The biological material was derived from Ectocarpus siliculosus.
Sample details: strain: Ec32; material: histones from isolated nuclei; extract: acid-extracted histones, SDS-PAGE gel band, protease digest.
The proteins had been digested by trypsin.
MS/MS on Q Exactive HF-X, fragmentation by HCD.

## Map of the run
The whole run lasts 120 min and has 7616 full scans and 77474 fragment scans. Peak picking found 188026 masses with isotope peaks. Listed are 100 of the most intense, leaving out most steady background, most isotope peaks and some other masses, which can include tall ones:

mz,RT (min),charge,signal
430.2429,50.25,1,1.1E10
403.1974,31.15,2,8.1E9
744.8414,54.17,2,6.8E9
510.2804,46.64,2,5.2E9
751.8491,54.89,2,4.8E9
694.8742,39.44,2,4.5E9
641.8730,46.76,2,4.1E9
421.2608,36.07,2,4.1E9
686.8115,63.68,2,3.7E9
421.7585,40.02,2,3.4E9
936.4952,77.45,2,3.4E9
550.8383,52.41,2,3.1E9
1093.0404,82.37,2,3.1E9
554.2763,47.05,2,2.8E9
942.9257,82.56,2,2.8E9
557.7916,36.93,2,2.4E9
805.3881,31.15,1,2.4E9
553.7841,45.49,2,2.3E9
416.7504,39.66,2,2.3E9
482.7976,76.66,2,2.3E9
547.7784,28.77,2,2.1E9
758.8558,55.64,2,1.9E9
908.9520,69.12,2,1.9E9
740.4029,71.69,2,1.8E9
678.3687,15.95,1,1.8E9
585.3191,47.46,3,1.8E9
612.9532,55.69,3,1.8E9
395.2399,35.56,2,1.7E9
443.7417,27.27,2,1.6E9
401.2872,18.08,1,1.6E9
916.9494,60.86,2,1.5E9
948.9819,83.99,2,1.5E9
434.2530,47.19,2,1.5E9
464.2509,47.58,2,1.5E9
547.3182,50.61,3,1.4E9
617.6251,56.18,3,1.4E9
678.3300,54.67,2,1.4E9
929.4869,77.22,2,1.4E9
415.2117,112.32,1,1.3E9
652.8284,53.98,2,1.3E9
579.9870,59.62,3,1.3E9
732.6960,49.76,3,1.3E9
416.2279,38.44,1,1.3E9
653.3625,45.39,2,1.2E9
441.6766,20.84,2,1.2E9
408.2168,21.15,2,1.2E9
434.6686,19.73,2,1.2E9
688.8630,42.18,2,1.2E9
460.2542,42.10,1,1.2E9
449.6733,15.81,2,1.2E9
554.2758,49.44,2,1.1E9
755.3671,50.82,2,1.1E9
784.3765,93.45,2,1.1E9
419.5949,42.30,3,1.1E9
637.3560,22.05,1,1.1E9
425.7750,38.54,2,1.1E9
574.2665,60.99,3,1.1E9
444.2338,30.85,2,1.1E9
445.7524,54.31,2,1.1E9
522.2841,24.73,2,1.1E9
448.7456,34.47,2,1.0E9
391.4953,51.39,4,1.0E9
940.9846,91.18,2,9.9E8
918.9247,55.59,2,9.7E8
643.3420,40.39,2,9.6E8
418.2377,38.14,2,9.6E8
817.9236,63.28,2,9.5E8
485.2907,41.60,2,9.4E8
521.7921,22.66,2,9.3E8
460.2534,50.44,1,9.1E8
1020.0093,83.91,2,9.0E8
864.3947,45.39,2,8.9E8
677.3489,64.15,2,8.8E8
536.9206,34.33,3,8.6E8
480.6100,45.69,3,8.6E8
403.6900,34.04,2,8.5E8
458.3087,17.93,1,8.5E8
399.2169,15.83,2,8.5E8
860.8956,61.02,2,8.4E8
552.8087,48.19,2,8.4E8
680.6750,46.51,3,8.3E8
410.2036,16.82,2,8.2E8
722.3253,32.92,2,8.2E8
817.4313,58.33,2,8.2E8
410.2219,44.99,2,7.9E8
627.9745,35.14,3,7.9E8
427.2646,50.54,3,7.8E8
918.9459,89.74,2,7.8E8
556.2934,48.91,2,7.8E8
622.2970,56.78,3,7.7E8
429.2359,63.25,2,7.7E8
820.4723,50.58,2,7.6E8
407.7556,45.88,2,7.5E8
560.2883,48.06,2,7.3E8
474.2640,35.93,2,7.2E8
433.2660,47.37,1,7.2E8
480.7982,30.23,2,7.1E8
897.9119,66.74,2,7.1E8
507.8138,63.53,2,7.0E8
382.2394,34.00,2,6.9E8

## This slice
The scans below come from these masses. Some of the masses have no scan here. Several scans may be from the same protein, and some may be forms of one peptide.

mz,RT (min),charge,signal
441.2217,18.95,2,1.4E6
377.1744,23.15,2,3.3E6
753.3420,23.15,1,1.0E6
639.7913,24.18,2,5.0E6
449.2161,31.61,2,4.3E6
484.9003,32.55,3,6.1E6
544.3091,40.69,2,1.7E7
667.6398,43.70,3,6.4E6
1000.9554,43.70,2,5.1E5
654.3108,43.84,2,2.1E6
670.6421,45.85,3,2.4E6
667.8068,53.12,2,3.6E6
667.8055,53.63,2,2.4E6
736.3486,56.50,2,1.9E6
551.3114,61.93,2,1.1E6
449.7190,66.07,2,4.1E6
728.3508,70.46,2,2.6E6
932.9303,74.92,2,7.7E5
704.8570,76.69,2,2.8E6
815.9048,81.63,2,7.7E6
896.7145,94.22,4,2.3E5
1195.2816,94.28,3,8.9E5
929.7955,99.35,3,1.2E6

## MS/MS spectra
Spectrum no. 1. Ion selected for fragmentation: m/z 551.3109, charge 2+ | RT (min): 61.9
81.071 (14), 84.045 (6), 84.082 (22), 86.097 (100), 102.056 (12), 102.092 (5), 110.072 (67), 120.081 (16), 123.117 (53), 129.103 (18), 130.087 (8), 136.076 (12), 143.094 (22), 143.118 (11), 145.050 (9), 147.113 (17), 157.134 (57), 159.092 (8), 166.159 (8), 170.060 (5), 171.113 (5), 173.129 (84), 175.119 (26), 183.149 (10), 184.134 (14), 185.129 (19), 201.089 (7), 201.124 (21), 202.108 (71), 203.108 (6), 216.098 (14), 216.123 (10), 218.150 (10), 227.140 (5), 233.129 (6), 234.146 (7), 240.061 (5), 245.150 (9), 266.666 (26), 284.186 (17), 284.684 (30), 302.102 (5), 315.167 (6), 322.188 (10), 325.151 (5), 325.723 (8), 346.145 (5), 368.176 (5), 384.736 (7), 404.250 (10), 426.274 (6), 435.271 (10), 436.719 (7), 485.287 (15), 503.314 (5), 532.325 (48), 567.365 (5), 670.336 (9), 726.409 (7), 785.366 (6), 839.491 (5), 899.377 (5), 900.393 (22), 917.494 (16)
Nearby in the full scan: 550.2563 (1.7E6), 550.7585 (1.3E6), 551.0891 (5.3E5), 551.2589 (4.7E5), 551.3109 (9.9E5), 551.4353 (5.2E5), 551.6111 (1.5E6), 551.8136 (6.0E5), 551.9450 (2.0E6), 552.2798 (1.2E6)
Best candidate: ALGDELVGLSK
Chance of being right: 0.99
From: Leucine rich repeat protein (Esi_0037_0097, D8LLP4)
Labelled peaks: 147.113 = y1, 234.146 = y2, 404.250 = y4, 503.314 = y5, 917.494 = y9, 185.129 = b2, 129.103 = y1-H2O, 130.087 = y1-NH3, 157.134 = a2, 84.045 = Imm-E-H2O, 84.082 = Imm-K-NH3, 86.097 = Imm-L/I, 102.056 = Imm-E

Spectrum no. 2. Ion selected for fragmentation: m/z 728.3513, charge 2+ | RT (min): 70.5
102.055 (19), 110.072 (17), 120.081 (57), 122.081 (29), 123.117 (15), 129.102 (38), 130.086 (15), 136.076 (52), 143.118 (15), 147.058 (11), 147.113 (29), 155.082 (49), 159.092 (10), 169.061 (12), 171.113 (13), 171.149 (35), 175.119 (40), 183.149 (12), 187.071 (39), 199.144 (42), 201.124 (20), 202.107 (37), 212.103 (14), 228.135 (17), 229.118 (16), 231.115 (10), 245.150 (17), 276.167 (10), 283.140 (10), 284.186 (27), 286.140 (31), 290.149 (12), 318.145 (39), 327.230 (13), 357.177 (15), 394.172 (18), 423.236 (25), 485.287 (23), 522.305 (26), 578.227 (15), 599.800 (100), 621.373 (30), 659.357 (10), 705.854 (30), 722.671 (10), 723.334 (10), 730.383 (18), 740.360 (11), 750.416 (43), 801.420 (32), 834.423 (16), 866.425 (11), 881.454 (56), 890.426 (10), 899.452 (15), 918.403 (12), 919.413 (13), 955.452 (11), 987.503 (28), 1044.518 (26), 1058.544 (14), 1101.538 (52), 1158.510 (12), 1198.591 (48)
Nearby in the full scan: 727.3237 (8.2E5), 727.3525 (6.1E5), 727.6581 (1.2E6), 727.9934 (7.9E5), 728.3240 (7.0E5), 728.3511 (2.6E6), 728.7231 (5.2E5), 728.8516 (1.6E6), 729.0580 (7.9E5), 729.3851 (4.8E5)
Best candidate: EGAPGYMEVVFTR
Chance of being right: 0.99
From: phosphoribosyl-AMP cyclohydrolase (Esi_0121_0078, D8LDR4)
Labelled peaks: 175.119 = y1, 276.167 = y2, 423.236 = y3, 522.305 = y4, 621.373 = y5, 750.416 = y6, 881.454 = y7, 1044.518 = y8, 1101.538 = y9, 1198.591 = y10, 599.800 = y10^2, 187.071 = b2, 169.061 = b2-H2O, 394.172 = b5-H2O, 102.055 = a1, 155.082 = PG internal, 171.149 = VV-CO internal, 199.144 = VV internal, 201.124 = EV-CO internal, 229.118 = EV internal, 283.140 = GAPG internal, 318.145 = PGY internal, 578.227 = PGYME internal, 120.081 = Imm-F, 136.076 = Imm-Y

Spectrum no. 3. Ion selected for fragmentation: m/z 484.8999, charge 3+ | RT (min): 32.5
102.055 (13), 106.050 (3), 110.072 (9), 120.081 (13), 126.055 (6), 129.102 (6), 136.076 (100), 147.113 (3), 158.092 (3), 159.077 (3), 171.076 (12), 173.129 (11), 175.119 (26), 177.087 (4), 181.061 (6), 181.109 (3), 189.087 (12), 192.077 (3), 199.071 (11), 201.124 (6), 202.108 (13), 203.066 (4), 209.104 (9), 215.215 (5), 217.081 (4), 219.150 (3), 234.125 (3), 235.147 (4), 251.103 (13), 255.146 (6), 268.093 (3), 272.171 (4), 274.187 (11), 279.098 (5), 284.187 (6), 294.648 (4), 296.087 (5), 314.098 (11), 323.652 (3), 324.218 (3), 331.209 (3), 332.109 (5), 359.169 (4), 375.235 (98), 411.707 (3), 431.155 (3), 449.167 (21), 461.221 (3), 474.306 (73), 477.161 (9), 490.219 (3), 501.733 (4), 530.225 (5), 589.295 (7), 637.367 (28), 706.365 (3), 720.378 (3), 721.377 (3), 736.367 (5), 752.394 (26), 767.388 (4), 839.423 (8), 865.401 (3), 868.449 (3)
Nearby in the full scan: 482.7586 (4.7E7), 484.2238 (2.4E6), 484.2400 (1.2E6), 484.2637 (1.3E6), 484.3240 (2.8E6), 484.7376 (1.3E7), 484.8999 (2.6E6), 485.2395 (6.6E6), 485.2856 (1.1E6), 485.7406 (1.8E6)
Best candidate: AHLEHEFDAVER
Chance of being right: 0.90
From: L-type lectin-like domain-containing protein (Esi_0000_0111, D8LAZ3)
Labelled peaks: 175.119 = y1, 589.295 = y5, 736.367 = y6, 865.401 = y7, 501.733 = y8^2, 461.221 = y11^3, 209.104 = b2, 294.648 = b5^2, 359.169 = b6^2, 490.219 = b8^2, 158.092 = y1-NH3, 181.109 = a2, 102.055 = Imm-E, 110.072 = Imm-H, 120.081 = Imm-F
Likely co-fragmented peptide: ESDYVTVR, 2+, precursor 484.74. Ions: 217.081 = b2, 274.187 = y2, 332.109 = b3, 375.235 = y3, 474.306 = y4, 637.367 = y5, 752.394 = y6, 839.423 = y7

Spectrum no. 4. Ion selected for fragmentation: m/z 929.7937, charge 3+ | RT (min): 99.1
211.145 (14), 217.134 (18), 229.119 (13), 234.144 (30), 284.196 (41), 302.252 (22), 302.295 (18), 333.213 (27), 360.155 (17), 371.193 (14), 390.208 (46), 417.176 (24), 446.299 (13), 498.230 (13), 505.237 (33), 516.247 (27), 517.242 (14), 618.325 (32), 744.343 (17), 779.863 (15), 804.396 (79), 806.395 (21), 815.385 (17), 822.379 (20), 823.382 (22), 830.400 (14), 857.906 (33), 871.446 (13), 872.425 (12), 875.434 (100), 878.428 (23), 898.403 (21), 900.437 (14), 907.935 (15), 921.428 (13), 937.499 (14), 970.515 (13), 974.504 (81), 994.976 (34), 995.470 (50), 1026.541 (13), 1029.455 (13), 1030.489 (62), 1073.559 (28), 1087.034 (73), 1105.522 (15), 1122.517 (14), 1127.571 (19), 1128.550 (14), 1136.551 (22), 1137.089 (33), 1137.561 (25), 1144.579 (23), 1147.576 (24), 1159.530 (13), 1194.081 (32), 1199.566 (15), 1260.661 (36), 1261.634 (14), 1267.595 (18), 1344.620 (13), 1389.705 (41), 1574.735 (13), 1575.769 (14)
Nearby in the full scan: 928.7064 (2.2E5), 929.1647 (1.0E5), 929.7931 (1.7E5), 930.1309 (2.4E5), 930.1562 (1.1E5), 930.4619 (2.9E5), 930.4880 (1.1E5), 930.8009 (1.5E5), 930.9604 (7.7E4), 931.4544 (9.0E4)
Best candidate: VGPFDVLAGDRDANTDAVVAWLDSGAR
Chance of being right: 0.99
From: phosphoribosyl-AMP cyclohydrolase (Esi_0121_0078, D8LDR4)
Labelled peaks: 390.208 = y4, 505.237 = y5, 618.325 = y6, 804.396 = y7, 875.434 = y8, 974.504 = y9, 1073.559 = y10, 994.976 = y19^2, 1030.489 = y20^2, 1087.034 = y21^2, 1136.551 = y22^2, 1194.081 = y23^2, 1267.595 = y24^2, 516.247 = b5, 1127.571 = b11, 822.379 = b16^2, 857.906 = b17^2, 1199.566 = b23^2, 900.437 = y17-NH3^2, 498.230 = b5-H2O, 229.119 = LD internal, 284.196 = VLA internal, 360.155 = PFD internal, 417.176 = GPFD internal, 995.470 = y19^2 M+1

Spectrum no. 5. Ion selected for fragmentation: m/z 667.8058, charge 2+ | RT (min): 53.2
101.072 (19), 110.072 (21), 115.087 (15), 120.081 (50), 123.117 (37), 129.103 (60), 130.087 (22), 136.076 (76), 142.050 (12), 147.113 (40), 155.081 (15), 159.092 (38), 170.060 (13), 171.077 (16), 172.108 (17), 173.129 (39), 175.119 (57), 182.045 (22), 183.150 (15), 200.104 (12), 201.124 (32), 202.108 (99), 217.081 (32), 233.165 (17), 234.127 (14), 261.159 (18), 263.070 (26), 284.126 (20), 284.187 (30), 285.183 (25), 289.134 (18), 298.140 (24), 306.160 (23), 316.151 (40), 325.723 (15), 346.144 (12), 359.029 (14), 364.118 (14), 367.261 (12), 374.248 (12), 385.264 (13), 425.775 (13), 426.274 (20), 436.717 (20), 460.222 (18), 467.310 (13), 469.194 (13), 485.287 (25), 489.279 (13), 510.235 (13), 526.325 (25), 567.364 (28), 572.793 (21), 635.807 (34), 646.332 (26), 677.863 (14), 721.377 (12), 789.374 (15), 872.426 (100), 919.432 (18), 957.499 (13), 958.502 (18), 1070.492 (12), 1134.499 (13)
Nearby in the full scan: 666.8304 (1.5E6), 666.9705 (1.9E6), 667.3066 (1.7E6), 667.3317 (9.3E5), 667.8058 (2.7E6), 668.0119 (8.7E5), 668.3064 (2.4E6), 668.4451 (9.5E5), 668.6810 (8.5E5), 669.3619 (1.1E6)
Best candidate: VTDM(+15.99)PEGWLDR
Chance of being right: 0.99
From: L-type lectin-like domain-containing protein (Esi_0000_0111, D8LAZ3)
Labelled peaks: 175.119 = y1, 646.332 = y5, 872.426 = y7, 436.717 = y7^2, 510.235 = y8^2, 1134.499 = y9, 201.124 = b2, 316.151 = b3, 1070.492 = y9-CH4SO, 298.140 = b3-H2O, 173.129 = a2, 635.807 = p-CH4SO^2, 284.126 = PEG internal, 364.118 = TDM(+15.99) internal, 159.092 = Imm-W

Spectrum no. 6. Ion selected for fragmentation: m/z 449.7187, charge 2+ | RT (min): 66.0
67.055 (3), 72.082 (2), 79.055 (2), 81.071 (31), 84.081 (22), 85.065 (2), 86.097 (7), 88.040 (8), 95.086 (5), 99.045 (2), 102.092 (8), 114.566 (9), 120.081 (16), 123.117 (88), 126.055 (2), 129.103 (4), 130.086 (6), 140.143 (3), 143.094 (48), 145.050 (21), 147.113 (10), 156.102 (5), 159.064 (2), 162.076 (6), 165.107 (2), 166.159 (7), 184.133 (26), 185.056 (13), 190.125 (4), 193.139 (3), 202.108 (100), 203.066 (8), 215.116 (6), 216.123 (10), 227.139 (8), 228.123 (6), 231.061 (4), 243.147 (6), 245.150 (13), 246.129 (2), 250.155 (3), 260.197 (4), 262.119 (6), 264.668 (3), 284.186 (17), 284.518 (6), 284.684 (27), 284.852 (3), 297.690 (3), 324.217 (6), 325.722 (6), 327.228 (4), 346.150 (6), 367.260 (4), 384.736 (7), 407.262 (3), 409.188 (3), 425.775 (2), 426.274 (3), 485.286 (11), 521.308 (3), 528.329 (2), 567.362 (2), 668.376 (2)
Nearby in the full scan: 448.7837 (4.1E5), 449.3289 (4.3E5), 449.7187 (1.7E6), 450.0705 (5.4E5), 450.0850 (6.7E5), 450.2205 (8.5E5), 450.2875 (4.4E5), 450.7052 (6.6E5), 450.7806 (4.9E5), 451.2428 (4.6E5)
Best candidate: DDFNFLK
Chance of being right: 0.90
From: L-type lectin-like domain-containing protein (Esi_0000_0111, D8LAZ3)
Labelled peaks: 147.113 = y1, 260.197 = y2, 407.262 = y3, 521.308 = y4, 668.376 = y5, 231.061 = b2, 129.103 = y1-H2O, 130.086 = y1-NH3, 88.040 = a1, 203.066 = a2, 84.081 = Imm-K-NH3, 86.097 = Imm-L/I, 120.081 = Imm-F

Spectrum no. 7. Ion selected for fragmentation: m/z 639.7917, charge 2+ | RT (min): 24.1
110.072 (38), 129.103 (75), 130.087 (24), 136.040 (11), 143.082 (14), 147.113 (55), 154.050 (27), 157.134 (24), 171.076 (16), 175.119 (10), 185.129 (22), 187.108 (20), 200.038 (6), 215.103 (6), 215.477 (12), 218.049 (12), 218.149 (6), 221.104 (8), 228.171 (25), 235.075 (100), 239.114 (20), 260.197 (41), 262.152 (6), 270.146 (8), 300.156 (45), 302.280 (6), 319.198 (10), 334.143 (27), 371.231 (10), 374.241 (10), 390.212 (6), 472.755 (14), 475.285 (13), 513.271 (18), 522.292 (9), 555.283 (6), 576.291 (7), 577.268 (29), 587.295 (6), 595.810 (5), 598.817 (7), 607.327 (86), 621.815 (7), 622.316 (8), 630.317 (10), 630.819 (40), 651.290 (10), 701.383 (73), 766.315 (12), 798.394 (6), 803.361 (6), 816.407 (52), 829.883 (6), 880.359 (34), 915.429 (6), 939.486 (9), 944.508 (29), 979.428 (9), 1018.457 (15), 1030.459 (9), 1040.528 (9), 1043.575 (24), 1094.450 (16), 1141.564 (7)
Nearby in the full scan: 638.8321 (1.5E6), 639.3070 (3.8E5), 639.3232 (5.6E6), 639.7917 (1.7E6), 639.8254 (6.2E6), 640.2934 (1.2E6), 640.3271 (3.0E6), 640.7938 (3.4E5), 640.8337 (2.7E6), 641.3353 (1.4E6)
Best candidate: LADVNDNM(+15.99)QSR
Chance of being right: 0.99
From: L-type lectin-like domain-containing protein (Esi_0000_0111, D8LAZ3)
Labelled peaks: 175.119 = y1, 262.152 = y2, 390.212 = y3, 651.290 = y5, 766.315 = y6, 880.359 = y7, 979.428 = y8, 1094.450 = y9, 185.129 = b2, 300.156 = b3, 513.271 = b5, 587.295 = y5-CH4SO, 915.429 = y8-CH4SO, 1030.459 = y9-CH4SO, 157.134 = a2
Likely co-fragmented peptide: SM(+15.99)VKNPETNLK, 2+, precursor 638.83. Ions: 147.113 = y1, 235.075 = b2, 260.197 = y2, 334.143 = b3, 374.241 = y3, 475.285 = y4, 701.383 = y6

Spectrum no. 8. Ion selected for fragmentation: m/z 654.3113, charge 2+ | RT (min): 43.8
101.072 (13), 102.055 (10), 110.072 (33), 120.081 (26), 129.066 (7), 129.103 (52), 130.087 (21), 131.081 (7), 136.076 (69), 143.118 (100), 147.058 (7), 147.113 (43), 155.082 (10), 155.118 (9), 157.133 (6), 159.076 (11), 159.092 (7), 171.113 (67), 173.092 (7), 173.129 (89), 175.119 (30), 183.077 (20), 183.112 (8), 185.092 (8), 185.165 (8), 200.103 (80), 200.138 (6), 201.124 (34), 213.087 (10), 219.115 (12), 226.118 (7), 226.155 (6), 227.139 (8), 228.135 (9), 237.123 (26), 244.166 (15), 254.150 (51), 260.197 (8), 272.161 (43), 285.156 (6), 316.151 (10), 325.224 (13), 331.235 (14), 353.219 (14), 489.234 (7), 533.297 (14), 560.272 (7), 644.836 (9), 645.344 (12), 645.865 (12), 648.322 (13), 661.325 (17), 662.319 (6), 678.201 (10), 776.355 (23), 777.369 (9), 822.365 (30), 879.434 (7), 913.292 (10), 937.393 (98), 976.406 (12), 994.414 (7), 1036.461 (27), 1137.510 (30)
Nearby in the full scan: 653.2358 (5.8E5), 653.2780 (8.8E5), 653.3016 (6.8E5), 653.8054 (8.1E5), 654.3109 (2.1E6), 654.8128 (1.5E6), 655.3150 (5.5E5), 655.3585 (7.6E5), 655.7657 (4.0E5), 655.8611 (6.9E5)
Best candidate: GITVDC(+71.04)DSDAIK
Chance of being right: 0.90
From: phosphoribosyl-AMP cyclohydrolase (Esi_0121_0078, D8LDR4)
Labelled peaks: 147.113 = y1, 260.197 = y2, 331.235 = y3, 533.297 = y5, 648.322 = y6, 822.365 = y7, 937.393 = y8, 1036.461 = y9, 1137.510 = y10, 171.113 = b2, 272.161 = b3, 129.103 = y1-H2O, 130.087 = y1-NH3, 316.151 = y6-NH3^2, 254.150 = b3-H2O, 353.219 = b4-H2O, 143.118 = a2, 244.166 = a3, 173.129 = TV-CO internal, 183.112 = TV-H2O internal, 201.124 = TV internal

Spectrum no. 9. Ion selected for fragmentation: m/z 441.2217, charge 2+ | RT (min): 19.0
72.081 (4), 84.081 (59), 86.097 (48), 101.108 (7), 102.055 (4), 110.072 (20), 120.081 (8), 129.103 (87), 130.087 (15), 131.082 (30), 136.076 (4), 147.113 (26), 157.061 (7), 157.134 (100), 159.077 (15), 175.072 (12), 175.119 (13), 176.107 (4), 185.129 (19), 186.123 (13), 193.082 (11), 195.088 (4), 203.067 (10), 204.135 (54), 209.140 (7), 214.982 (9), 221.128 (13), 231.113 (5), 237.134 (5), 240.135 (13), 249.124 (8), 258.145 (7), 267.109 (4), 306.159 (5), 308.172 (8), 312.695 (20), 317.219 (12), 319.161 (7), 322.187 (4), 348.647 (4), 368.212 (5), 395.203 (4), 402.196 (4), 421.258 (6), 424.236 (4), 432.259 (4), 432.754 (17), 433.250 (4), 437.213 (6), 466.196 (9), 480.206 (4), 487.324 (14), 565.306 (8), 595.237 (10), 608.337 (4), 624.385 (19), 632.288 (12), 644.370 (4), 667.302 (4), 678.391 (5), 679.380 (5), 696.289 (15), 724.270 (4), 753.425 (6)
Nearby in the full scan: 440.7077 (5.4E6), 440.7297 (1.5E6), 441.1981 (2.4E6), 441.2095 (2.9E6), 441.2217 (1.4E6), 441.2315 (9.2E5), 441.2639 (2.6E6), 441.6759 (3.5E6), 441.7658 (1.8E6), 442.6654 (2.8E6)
Best candidate: SDAFDAKK
Chance of being right: 0.90
From: L-type lectin-like domain-containing protein (Esi_0000_0111, D8LAZ3)
Labelled peaks: 147.113 = y1, 608.337 = y5, 679.380 = y6, 203.067 = b2, 129.103 = y1-H2O, 130.087 = y1-NH3, 175.072 = a2, 84.081 = Imm-K-NH3, 101.108 = Imm-K, 120.081 = Imm-F
Likely co-fragmented peptide: KEHGILGK, 2+, precursor 441.26. Ions: 204.135 = y2, 258.145 = b2, 317.219 = y3, 395.203 = b3, 487.324 = y5, 565.306 = b5, 624.385 = y6, 678.391 = b6, 753.425 = y7

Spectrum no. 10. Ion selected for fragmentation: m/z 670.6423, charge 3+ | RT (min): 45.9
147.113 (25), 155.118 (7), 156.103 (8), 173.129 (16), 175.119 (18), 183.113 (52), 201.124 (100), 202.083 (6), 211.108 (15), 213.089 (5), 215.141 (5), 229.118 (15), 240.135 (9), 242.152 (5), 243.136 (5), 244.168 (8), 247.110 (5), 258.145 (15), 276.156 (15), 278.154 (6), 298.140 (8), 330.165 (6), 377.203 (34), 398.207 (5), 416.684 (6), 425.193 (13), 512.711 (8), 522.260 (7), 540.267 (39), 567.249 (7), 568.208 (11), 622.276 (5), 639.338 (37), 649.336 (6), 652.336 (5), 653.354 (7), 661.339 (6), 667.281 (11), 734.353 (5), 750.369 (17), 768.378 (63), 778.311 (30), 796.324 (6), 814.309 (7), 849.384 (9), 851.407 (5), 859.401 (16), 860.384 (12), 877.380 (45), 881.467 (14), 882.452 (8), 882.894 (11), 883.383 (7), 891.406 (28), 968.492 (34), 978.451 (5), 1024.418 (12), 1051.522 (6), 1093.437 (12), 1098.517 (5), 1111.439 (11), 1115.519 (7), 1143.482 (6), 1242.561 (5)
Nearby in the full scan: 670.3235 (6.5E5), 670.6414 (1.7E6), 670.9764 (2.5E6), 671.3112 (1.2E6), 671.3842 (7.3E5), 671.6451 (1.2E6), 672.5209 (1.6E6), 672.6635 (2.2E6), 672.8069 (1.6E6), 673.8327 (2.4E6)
Best candidate: EVSNNHDVM(+15.99)SLEVYTEK
Chance of being right: 0.99
From: L-type lectin-like domain-containing protein (Esi_0000_0111, D8LAZ3)
Labelled peaks: 147.113 = y1, 276.156 = y2, 377.203 = y3, 540.267 = y4, 639.338 = y5, 768.378 = y6, 881.467 = y7, 968.492 = y8, 1115.519 = y9, 891.406 = y15^2, 229.118 = b2, 796.324 = b7, 258.145 = y2-H2O, 522.260 = y4-H2O, 750.369 = y6-H2O, 859.401 = y15-CH4SO^2, 882.894 = y15-NH3^2, 211.108 = b2-H2O, 298.140 = b3-H2O, 778.311 = b7-H2O, 877.380 = b8-H2O, 1024.418 = b9-H2O, 512.711 = b9-H2O^2, 1111.439 = b10-H2O, 201.124 = a2, 202.083 = SN internal, 215.141 = LE-CO internal, 243.136 = LE internal, 247.110 = VM(+15.99) internal, 330.165 = SLE internal

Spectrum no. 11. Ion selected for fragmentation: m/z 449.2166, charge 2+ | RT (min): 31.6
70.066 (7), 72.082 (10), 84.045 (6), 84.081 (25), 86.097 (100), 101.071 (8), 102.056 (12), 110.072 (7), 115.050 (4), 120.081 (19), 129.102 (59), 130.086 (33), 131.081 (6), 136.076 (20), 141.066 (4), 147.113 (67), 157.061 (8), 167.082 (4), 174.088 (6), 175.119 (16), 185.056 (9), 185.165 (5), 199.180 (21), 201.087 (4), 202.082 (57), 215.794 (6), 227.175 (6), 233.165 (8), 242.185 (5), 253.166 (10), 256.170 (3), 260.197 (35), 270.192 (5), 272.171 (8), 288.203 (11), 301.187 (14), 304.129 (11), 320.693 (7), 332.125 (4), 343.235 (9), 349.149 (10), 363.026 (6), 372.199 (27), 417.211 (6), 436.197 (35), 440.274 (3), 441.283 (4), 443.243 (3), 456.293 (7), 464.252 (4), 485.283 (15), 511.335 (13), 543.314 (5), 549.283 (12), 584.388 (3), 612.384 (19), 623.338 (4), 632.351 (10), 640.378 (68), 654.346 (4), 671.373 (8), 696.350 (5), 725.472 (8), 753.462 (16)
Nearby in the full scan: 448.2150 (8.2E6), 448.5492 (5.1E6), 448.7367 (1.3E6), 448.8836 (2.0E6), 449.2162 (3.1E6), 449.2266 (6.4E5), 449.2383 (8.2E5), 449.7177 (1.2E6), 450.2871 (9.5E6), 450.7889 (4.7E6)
Best candidate: SNFLGGM(+15.99)R
Chance of being right: 0.99
From: L-type lectin-like domain-containing protein (Esi_0000_0111, D8LAZ3)
Labelled peaks: 175.119 = y1, 436.197 = y4, 549.283 = y5, 696.350 = y6, 202.082 = b2, 349.149 = b3, 372.199 = y4-CH4SO, 485.283 = y5-CH4SO, 632.351 = y6-CH4SO, 185.056 = b2-NH3, 332.125 = b3-NH3, 174.088 = a2, 86.097 = Imm-L/I, 120.081 = Imm-F

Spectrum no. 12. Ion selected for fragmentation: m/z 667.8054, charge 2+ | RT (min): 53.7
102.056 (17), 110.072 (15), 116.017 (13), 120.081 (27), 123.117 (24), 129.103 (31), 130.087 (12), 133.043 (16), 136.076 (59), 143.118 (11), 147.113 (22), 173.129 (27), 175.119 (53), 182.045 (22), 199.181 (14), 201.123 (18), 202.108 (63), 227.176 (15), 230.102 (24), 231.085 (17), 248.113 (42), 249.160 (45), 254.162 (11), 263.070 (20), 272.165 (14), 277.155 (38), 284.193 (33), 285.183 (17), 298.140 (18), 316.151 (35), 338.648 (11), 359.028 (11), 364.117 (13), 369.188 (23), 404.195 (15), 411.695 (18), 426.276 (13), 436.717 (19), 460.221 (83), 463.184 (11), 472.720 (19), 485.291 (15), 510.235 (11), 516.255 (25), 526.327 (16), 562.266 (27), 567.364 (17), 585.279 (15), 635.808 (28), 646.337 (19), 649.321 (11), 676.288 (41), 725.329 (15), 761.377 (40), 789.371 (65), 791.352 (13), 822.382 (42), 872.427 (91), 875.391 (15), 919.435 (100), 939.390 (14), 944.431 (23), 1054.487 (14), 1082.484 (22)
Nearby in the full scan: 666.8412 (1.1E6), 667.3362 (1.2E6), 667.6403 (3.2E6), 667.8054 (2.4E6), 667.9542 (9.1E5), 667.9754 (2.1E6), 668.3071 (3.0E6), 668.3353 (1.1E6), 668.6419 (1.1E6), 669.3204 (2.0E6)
Same precursor as scan 5. Recurring here: that scan's b2, b3, y1, y5, y7, y7^2 and y8^2.
Best candidate: VTDM(+15.99)PEGWLDR
Chance of being right: 0.99
From: L-type lectin-like domain-containing protein (Esi_0000_0111, D8LAZ3)
Labelled peaks: 175.119 = y1, 646.337 = y5, 872.427 = y7, 436.717 = y7^2, 510.235 = y8^2, 201.123 = b2, 316.151 = b3, 463.184 = b4, 298.140 = b3-H2O, 173.129 = a2, 635.808 = p-CH4SO^2, 102.056 = Imm-E

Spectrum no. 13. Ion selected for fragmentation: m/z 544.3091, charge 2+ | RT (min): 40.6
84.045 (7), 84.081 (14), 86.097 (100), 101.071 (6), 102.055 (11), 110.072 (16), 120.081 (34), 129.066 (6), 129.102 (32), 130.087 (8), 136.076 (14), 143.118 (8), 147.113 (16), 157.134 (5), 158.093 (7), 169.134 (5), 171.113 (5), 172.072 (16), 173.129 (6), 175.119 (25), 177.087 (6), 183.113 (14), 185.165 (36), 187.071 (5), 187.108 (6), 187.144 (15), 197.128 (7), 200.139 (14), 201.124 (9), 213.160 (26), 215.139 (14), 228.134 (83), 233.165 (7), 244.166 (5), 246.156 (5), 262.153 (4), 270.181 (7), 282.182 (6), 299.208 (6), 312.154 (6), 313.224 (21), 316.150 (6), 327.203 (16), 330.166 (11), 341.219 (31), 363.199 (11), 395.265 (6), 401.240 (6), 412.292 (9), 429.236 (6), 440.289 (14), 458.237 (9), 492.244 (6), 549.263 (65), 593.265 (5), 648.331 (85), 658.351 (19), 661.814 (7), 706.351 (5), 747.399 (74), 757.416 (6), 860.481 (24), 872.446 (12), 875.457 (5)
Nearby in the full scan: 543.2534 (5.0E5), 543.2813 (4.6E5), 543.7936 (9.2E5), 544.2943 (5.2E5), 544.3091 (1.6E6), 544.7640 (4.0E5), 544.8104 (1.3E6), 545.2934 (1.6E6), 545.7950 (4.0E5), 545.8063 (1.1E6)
Best candidate: AGVIVVGETSR
Chance of being right: 0.99
From: L-type lectin-like domain-containing protein (Esi_0000_0111, D8LAZ3)
Labelled peaks: 175.119 = y1, 262.153 = y2, 363.199 = y3, 492.244 = y4, 549.263 = y5, 648.331 = y6, 747.399 = y7, 860.481 = y8, 129.066 = b2, 228.134 = b3, 341.219 = b4, 440.289 = b5, 158.093 = y1-NH3, 101.071 = a2, 200.139 = a3, 313.224 = a4, 412.292 = a5, 185.165 = VI-CO internal, 187.071 = GE internal, 213.160 = VI internal, 270.181 = GVI internal, 84.045 = Imm-E-H2O, 86.097 = Imm-L/I, 102.055 = Imm-E

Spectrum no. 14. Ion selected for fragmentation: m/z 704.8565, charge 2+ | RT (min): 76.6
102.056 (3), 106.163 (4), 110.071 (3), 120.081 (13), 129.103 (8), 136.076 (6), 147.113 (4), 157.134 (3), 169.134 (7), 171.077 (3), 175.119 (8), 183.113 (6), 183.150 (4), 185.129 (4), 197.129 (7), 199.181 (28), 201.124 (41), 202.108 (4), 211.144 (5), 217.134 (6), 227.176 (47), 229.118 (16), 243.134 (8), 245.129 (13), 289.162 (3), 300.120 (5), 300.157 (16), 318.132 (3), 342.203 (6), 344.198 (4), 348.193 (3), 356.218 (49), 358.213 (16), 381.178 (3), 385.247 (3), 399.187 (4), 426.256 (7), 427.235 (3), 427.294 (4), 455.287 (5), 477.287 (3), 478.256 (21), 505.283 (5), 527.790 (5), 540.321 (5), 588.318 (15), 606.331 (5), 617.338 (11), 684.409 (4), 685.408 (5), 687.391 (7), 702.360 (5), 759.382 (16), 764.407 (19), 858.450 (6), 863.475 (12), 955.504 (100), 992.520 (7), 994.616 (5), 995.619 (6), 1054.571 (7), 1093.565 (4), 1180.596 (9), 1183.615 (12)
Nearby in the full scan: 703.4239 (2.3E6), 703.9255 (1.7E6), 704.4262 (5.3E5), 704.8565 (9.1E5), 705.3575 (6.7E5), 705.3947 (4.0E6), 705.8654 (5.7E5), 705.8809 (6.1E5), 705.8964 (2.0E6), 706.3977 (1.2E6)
Best candidate: DISTEVFSQLNR
Chance of being right: 0.99
From: L-type lectin-like domain-containing protein (Esi_0000_0111, D8LAZ3)
Labelled peaks: 175.119 = y1, 289.162 = y2, 617.338 = y5, 764.407 = y6, 863.475 = y7, 992.520 = y8, 1093.565 = y9, 1180.596 = y10, 229.118 = b2, 399.187 = b4-H2O, 201.124 = a2, 300.120 = STE-H2O internal, 318.132 = STE internal, 102.056 = Imm-E, 120.081 = Imm-F

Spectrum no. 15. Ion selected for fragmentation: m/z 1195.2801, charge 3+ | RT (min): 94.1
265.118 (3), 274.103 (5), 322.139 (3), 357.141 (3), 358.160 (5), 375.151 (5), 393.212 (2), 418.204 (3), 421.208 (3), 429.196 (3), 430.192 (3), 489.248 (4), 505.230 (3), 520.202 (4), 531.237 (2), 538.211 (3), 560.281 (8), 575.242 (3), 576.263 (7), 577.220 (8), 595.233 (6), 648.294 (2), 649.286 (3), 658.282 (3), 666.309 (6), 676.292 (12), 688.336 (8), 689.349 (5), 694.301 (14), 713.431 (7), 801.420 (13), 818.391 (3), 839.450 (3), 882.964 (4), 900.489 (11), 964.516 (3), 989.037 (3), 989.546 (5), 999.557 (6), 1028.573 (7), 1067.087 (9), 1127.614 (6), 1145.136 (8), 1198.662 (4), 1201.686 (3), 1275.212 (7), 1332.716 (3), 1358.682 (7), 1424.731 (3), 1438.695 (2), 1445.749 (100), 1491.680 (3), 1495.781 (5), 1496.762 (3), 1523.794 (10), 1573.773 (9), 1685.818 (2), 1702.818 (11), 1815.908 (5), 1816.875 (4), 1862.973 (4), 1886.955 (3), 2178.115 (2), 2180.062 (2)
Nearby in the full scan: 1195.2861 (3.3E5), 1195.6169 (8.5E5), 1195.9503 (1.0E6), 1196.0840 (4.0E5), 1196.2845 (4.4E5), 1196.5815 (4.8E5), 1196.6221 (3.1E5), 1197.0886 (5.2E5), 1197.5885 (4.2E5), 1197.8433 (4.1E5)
Best candidate: TGDTYGVPEDFIGVGVVISPRPPSDLSDISGAPIR
Chance of being right: 0.90
From: L-type lectin-like domain-containing protein (Esi_0000_0111, D8LAZ3)
Labelled peaks: 713.431 = y7, 1028.573 = y10, 1424.731 = y14, 839.450 = y16^2, 882.964 = y17^2, 989.037 = y19^2, 1067.087 = y21^2, 1145.136 = y23^2, 1201.686 = y24^2, 1275.212 = y25^2, 1332.716 = y26^2, 1445.749 = y28^2, 1523.794 = y30^2, 274.103 = b3, 375.151 = b4, 538.211 = b5, 595.233 = b6, 694.301 = b7, 357.141 = b4-H2O, 520.202 = b5-H2O, 577.220 = b6-H2O, 676.292 = b7-H2O, 666.309 = a7, 265.118 = TY internal, 322.139 = TYG internal, 421.208 = TYGV internal, 505.230 = EDFI internal, 989.546 = y19^2 M+1

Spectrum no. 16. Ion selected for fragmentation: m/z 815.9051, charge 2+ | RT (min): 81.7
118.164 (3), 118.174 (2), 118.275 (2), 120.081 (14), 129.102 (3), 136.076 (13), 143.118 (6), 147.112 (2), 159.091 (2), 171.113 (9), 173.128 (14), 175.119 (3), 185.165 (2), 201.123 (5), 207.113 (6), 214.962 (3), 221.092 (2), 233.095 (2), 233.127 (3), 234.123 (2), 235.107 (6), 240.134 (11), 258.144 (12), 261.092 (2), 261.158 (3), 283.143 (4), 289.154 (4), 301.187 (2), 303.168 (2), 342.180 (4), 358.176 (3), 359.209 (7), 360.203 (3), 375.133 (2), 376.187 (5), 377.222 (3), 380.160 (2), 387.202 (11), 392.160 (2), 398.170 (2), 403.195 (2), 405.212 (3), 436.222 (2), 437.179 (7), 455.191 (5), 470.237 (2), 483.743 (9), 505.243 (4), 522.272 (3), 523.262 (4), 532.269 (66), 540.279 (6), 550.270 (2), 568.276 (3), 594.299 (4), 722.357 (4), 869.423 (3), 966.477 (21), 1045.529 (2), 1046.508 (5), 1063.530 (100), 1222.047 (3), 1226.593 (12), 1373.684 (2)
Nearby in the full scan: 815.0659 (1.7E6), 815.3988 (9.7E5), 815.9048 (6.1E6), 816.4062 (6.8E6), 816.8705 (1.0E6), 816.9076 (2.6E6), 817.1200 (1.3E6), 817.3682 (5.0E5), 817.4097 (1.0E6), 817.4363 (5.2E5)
Best candidate: GLSFYPPFQSFNAR
Chance of being right: 0.99
From: L-type lectin-like domain-containing protein (Esi_0000_0111, D8LAZ3)
Labelled peaks: 175.119 = y1, 594.299 = y5, 722.357 = y6, 869.423 = y7, 966.477 = y8, 483.743 = y8^2, 1063.530 = y9, 532.269 = y9^2, 1226.593 = y10, 171.113 = b2, 258.144 = b3, 405.212 = b4, 568.276 = b5, 1045.529 = y9-H2O, 1046.508 = y9-NH3, 523.262 = y9-H2O^2, 240.134 = b3-H2O, 387.202 = b4-H2O, 550.270 = b5-H2O, 143.118 = a2, 540.279 = a5, 173.128 = LS-CO internal, 201.123 = LS internal, 207.113 = SF-CO internal, 235.107 = SF internal, 342.180 = PPF internal, 358.176 = YPP internal, 380.160 = SFY-H2O internal, 398.170 = SFY internal, 470.237 = PPFQ internal, 505.243 = FYPP internal, 120.081 = Imm-F, 136.076 = Imm-Y

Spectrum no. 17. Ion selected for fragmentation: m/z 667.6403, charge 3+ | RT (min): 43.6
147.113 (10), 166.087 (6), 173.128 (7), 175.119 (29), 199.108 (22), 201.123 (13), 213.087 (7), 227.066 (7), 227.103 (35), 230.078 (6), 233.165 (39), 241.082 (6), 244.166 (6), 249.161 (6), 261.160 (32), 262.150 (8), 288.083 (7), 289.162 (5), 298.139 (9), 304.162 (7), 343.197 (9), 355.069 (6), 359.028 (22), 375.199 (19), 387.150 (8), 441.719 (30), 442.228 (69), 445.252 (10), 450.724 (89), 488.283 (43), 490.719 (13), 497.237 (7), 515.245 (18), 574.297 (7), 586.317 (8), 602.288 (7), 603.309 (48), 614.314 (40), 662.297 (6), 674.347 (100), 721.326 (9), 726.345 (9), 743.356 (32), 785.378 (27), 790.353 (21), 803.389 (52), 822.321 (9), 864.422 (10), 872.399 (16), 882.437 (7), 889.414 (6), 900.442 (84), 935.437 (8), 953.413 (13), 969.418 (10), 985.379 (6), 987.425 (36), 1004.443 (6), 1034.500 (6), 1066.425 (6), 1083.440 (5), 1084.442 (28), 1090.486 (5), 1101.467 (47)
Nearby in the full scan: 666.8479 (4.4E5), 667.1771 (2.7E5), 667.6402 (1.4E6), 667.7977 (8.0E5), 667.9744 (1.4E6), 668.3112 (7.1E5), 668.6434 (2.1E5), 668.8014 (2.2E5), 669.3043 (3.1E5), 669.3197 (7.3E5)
Best candidate: KVDGDVEEDNPEADLAER
Chance of being right: 0.99
From: L-type lectin-like domain-containing protein (Esi_0000_0111, D8LAZ3)
Labelled peaks: 175.119 = y1, 304.162 = y2, 375.199 = y3, 488.283 = y4, 603.309 = y5, 674.347 = y6, 803.389 = y7, 900.442 = y8, 450.724 = y8^2, 343.197 = b3, 515.245 = b5, 614.314 = b6, 743.356 = b7, 872.399 = b8, 987.425 = b9, 1101.467 = b10, 785.378 = y7-H2O, 882.437 = y8-H2O, 441.719 = y8-H2O^2, 497.237 = b5-H2O, 969.418 = b9-H2O, 1084.442 = b10-NH3, 586.317 = a6, 199.108 = PE-CO internal, 227.103 = PE internal, 230.078 = DN internal, 288.083 = DGD internal, 298.139 = PEA internal, 387.150 = VDGD internal

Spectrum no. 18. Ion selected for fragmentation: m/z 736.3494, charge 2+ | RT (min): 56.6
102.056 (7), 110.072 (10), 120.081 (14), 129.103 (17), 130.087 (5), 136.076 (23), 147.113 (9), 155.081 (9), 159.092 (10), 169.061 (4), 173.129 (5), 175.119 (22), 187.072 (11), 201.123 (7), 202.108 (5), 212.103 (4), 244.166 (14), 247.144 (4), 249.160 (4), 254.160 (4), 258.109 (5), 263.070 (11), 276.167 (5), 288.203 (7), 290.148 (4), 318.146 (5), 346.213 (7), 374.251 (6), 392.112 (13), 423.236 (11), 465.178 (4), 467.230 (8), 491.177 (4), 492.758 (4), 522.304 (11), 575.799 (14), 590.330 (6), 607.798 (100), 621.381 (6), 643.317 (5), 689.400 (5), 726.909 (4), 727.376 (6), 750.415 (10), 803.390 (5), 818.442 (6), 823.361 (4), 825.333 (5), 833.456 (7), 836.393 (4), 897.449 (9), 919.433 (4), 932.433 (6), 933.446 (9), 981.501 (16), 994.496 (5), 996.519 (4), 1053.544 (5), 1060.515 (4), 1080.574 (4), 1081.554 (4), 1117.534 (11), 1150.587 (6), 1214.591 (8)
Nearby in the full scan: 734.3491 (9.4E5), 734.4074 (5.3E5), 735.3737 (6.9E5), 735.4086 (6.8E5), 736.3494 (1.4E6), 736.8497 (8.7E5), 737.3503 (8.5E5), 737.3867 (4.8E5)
Compared with scan 2, this peptide measures about 16.00 Da heavier. The peaks in common include that scan's b2, y1, y2, y3, y4 and y6. Moved by the same mass, divided by the ion's charge: that scan's y7 to 897.449, y8 to 1060.515, y9 to 1117.534, y10 to 1214.591, y10^2 to 607.798.
Best candidate: EGAPGYM(+15.99)EVVFTR
Chance of being right: 0.99
From: phosphoribosyl-AMP cyclohydrolase (Esi_0121_0078, D8LDR4)
Labelled peaks: 175.119 = y1, 276.167 = y2, 423.236 = y3, 522.304 = y4, 750.415 = y6, 897.449 = y7, 1060.515 = y8, 1117.534 = y9, 1214.591 = y10, 607.798 = y10^2, 643.317 = y11^2, 187.072 = b2, 258.109 = b3, 833.456 = y7-CH4SO, 996.519 = y8-CH4SO, 1053.544 = y9-CH4SO, 1150.587 = y10-CH4SO, 575.799 = y10-CH4SO^2, 169.061 = b2-H2O, 102.056 = a1, 155.081 = PG internal, 247.144 = VF internal, 318.146 = PGY internal, 346.213 = VVF internal, 465.178 = PGYM(+15.99) internal, 120.081 = Imm-F, 136.076 = Imm-Y

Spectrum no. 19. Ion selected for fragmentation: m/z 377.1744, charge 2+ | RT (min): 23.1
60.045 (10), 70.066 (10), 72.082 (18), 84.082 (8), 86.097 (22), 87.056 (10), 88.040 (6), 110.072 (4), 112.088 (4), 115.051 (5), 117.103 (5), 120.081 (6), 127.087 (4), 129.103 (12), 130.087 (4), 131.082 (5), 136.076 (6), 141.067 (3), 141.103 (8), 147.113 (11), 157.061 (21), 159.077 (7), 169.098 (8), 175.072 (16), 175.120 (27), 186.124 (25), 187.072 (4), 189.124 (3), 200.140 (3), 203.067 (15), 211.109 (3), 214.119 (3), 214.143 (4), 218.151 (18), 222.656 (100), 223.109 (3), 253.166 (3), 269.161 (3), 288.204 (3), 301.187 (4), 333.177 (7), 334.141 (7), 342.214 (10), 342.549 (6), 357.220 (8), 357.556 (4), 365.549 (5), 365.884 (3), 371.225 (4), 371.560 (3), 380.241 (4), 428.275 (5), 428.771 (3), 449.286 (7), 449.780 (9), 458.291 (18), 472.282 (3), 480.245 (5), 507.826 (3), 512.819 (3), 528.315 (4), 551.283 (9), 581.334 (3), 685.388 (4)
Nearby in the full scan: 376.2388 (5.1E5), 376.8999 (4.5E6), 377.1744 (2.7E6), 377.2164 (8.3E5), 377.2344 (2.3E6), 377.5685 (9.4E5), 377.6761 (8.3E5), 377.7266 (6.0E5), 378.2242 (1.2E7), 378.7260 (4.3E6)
Relative to scan 9, this peptide measures about 128.09 Da lighter. Recurring here: that scan's b2 and y1. Moved by the same mass: scan 9's y5 to 480.245 (y4 here), y6 to 551.283 (y5 here).
Best candidate: SDAFDAK
Chance of being right: 0.99
From: L-type lectin-like domain-containing protein (Esi_0000_0111, D8LAZ3)
Labelled peaks: 147.113 = y1, 218.151 = y2, 333.177 = y3, 480.245 = y4, 551.283 = y5, 203.067 = b2, 129.103 = y1-H2O, 130.087 = y1-NH3, 200.140 = y2-H2O, 60.045 = a1, 175.072 = a2, 84.082 = Imm-K-NH3, 88.040 = Imm-D, 120.081 = Imm-F

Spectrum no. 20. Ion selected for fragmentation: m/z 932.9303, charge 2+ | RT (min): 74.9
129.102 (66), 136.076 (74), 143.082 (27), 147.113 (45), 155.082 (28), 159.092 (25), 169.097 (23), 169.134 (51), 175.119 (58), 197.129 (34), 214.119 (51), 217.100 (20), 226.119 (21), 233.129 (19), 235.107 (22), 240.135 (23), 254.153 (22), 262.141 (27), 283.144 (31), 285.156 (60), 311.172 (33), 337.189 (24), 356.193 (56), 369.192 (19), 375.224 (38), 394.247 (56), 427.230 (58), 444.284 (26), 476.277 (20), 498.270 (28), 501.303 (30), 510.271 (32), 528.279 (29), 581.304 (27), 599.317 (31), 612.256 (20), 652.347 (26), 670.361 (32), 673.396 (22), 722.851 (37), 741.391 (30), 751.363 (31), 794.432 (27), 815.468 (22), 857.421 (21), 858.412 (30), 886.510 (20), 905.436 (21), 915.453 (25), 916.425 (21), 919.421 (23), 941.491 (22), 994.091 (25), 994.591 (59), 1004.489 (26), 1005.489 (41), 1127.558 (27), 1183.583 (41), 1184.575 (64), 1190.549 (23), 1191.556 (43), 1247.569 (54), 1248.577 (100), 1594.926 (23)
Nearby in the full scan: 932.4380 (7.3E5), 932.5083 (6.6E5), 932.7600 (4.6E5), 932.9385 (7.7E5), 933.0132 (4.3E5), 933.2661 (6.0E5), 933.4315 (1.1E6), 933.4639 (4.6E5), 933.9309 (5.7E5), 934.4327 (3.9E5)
Best candidate: FSEGPVGGEFSLTM(+15.99)SFR with an M+1 precursor
Chance of being right: 0.80
From: L-type lectin-like domain-containing protein (Esi_0000_0111, D8LAZ3), if the peptide is right
Labelled peaks: 175.119 = y1, 857.421 = y7, 1004.489 = y8, 1190.549 = y10, 1247.569 = y11, 235.107 = b2, 1183.583 = y11-CH4SO, 217.100 = b2-H2O, 1005.489 = y8 M+1, 1191.556 = y10 M+1, 1248.577 = y11 M+1

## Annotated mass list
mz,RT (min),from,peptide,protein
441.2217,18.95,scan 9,SDAFDAKK,L-type lectin-like domain-containing protein (D8LAZ3)
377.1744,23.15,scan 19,SDAFDAK,L-type lectin-like domain-containing protein (D8LAZ3)
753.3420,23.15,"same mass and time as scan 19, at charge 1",SDAFDAK,L-type lectin-like domain-containing protein (D8LAZ3)
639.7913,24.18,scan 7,LADVNDNM(+15.99)QSR,L-type lectin-like domain-containing protein (D8LAZ3)
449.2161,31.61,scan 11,SNFLGGM(+15.99)R,L-type lectin-like domain-containing protein (D8LAZ3)
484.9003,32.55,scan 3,AHLEHEFDAVER,L-type lectin-like domain-containing protein (D8LAZ3)
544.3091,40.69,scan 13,AGVIVVGETSR,L-type lectin-like domain-containing protein (D8LAZ3)
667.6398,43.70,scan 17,KVDGDVEEDNPEADLAER,L-type lectin-like domain-containing protein (D8LAZ3)
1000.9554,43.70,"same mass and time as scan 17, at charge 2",KVDGDVEEDNPEADLAER,L-type lectin-like domain-containing protein (D8LAZ3)
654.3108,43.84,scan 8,GITVDC(+71.04)DSDAIK,phosphoribosyl-AMP cyclohydrolase (D8LDR4)
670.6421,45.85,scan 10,EVSNNHDVM(+15.99)SLEVYTEK,L-type lectin-like domain-containing protein (D8LAZ3)
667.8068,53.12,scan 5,VTDM(+15.99)PEGWLDR,L-type lectin-like domain-containing protein (D8LAZ3)
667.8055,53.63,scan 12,VTDM(+15.99)PEGWLDR,L-type lectin-like domain-containing protein (D8LAZ3)
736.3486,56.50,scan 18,EGAPGYM(+15.99)EVVFTR,phosphoribosyl-AMP cyclohydrolase (D8LDR4)
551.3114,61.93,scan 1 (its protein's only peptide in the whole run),ALGDELVGLSK,Leucine rich repeat protein (D8LLP4) (rests on one peptide)
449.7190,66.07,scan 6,DDFNFLK,L-type lectin-like domain-containing protein (D8LAZ3)
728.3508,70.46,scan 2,EGAPGYMEVVFTR,phosphoribosyl-AMP cyclohydrolase (D8LDR4)
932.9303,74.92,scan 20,FSEGPVGGEFSLTM(+15.99)SFR with an M+1 precursor (uncertain),"L-type lectin-like domain-containing protein (D8LAZ3), if the peptide is right"
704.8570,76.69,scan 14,DISTEVFSQLNR,L-type lectin-like domain-containing protein (D8LAZ3)
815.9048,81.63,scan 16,GLSFYPPFQSFNAR,L-type lectin-like domain-containing protein (D8LAZ3)
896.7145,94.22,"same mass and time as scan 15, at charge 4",TGDTYGVPEDFIGVGVVISPRPPSDLSDISGAPIR,L-type lectin-like domain-containing protein (D8LAZ3)
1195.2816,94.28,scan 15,TGDTYGVPEDFIGVGVVISPRPPSDLSDISGAPIR,L-type lectin-like domain-containing protein (D8LAZ3)
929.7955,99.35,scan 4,VGPFDVLAGDRDANTDAVVAWLDSGAR,phosphoribosyl-AMP cyclohydrolase (D8LDR4)

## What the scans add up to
- Scans 2, 4, 8 and 18: 3 peptides of phosphoribosyl-AMP cyclohydrolase (Esi_0121_0078, D8LDR4). These scans cover residues 56-82, 174-186 and 332-343 of its 461 residues.
- Scans 3, 5, 6, 7, 9, 10, 11, 12, 13, 14, 15, 16, 17 and 19: 13 peptides of L-type lectin-like domain-containing protein (Esi_0000_0111, D8LAZ3). These scans cover residues 54-67, 151-185, 225-231, 264-327, 337-348, 357-367, 374-385 and 459-466 of its 466 residues. Scan 20 may belong here too.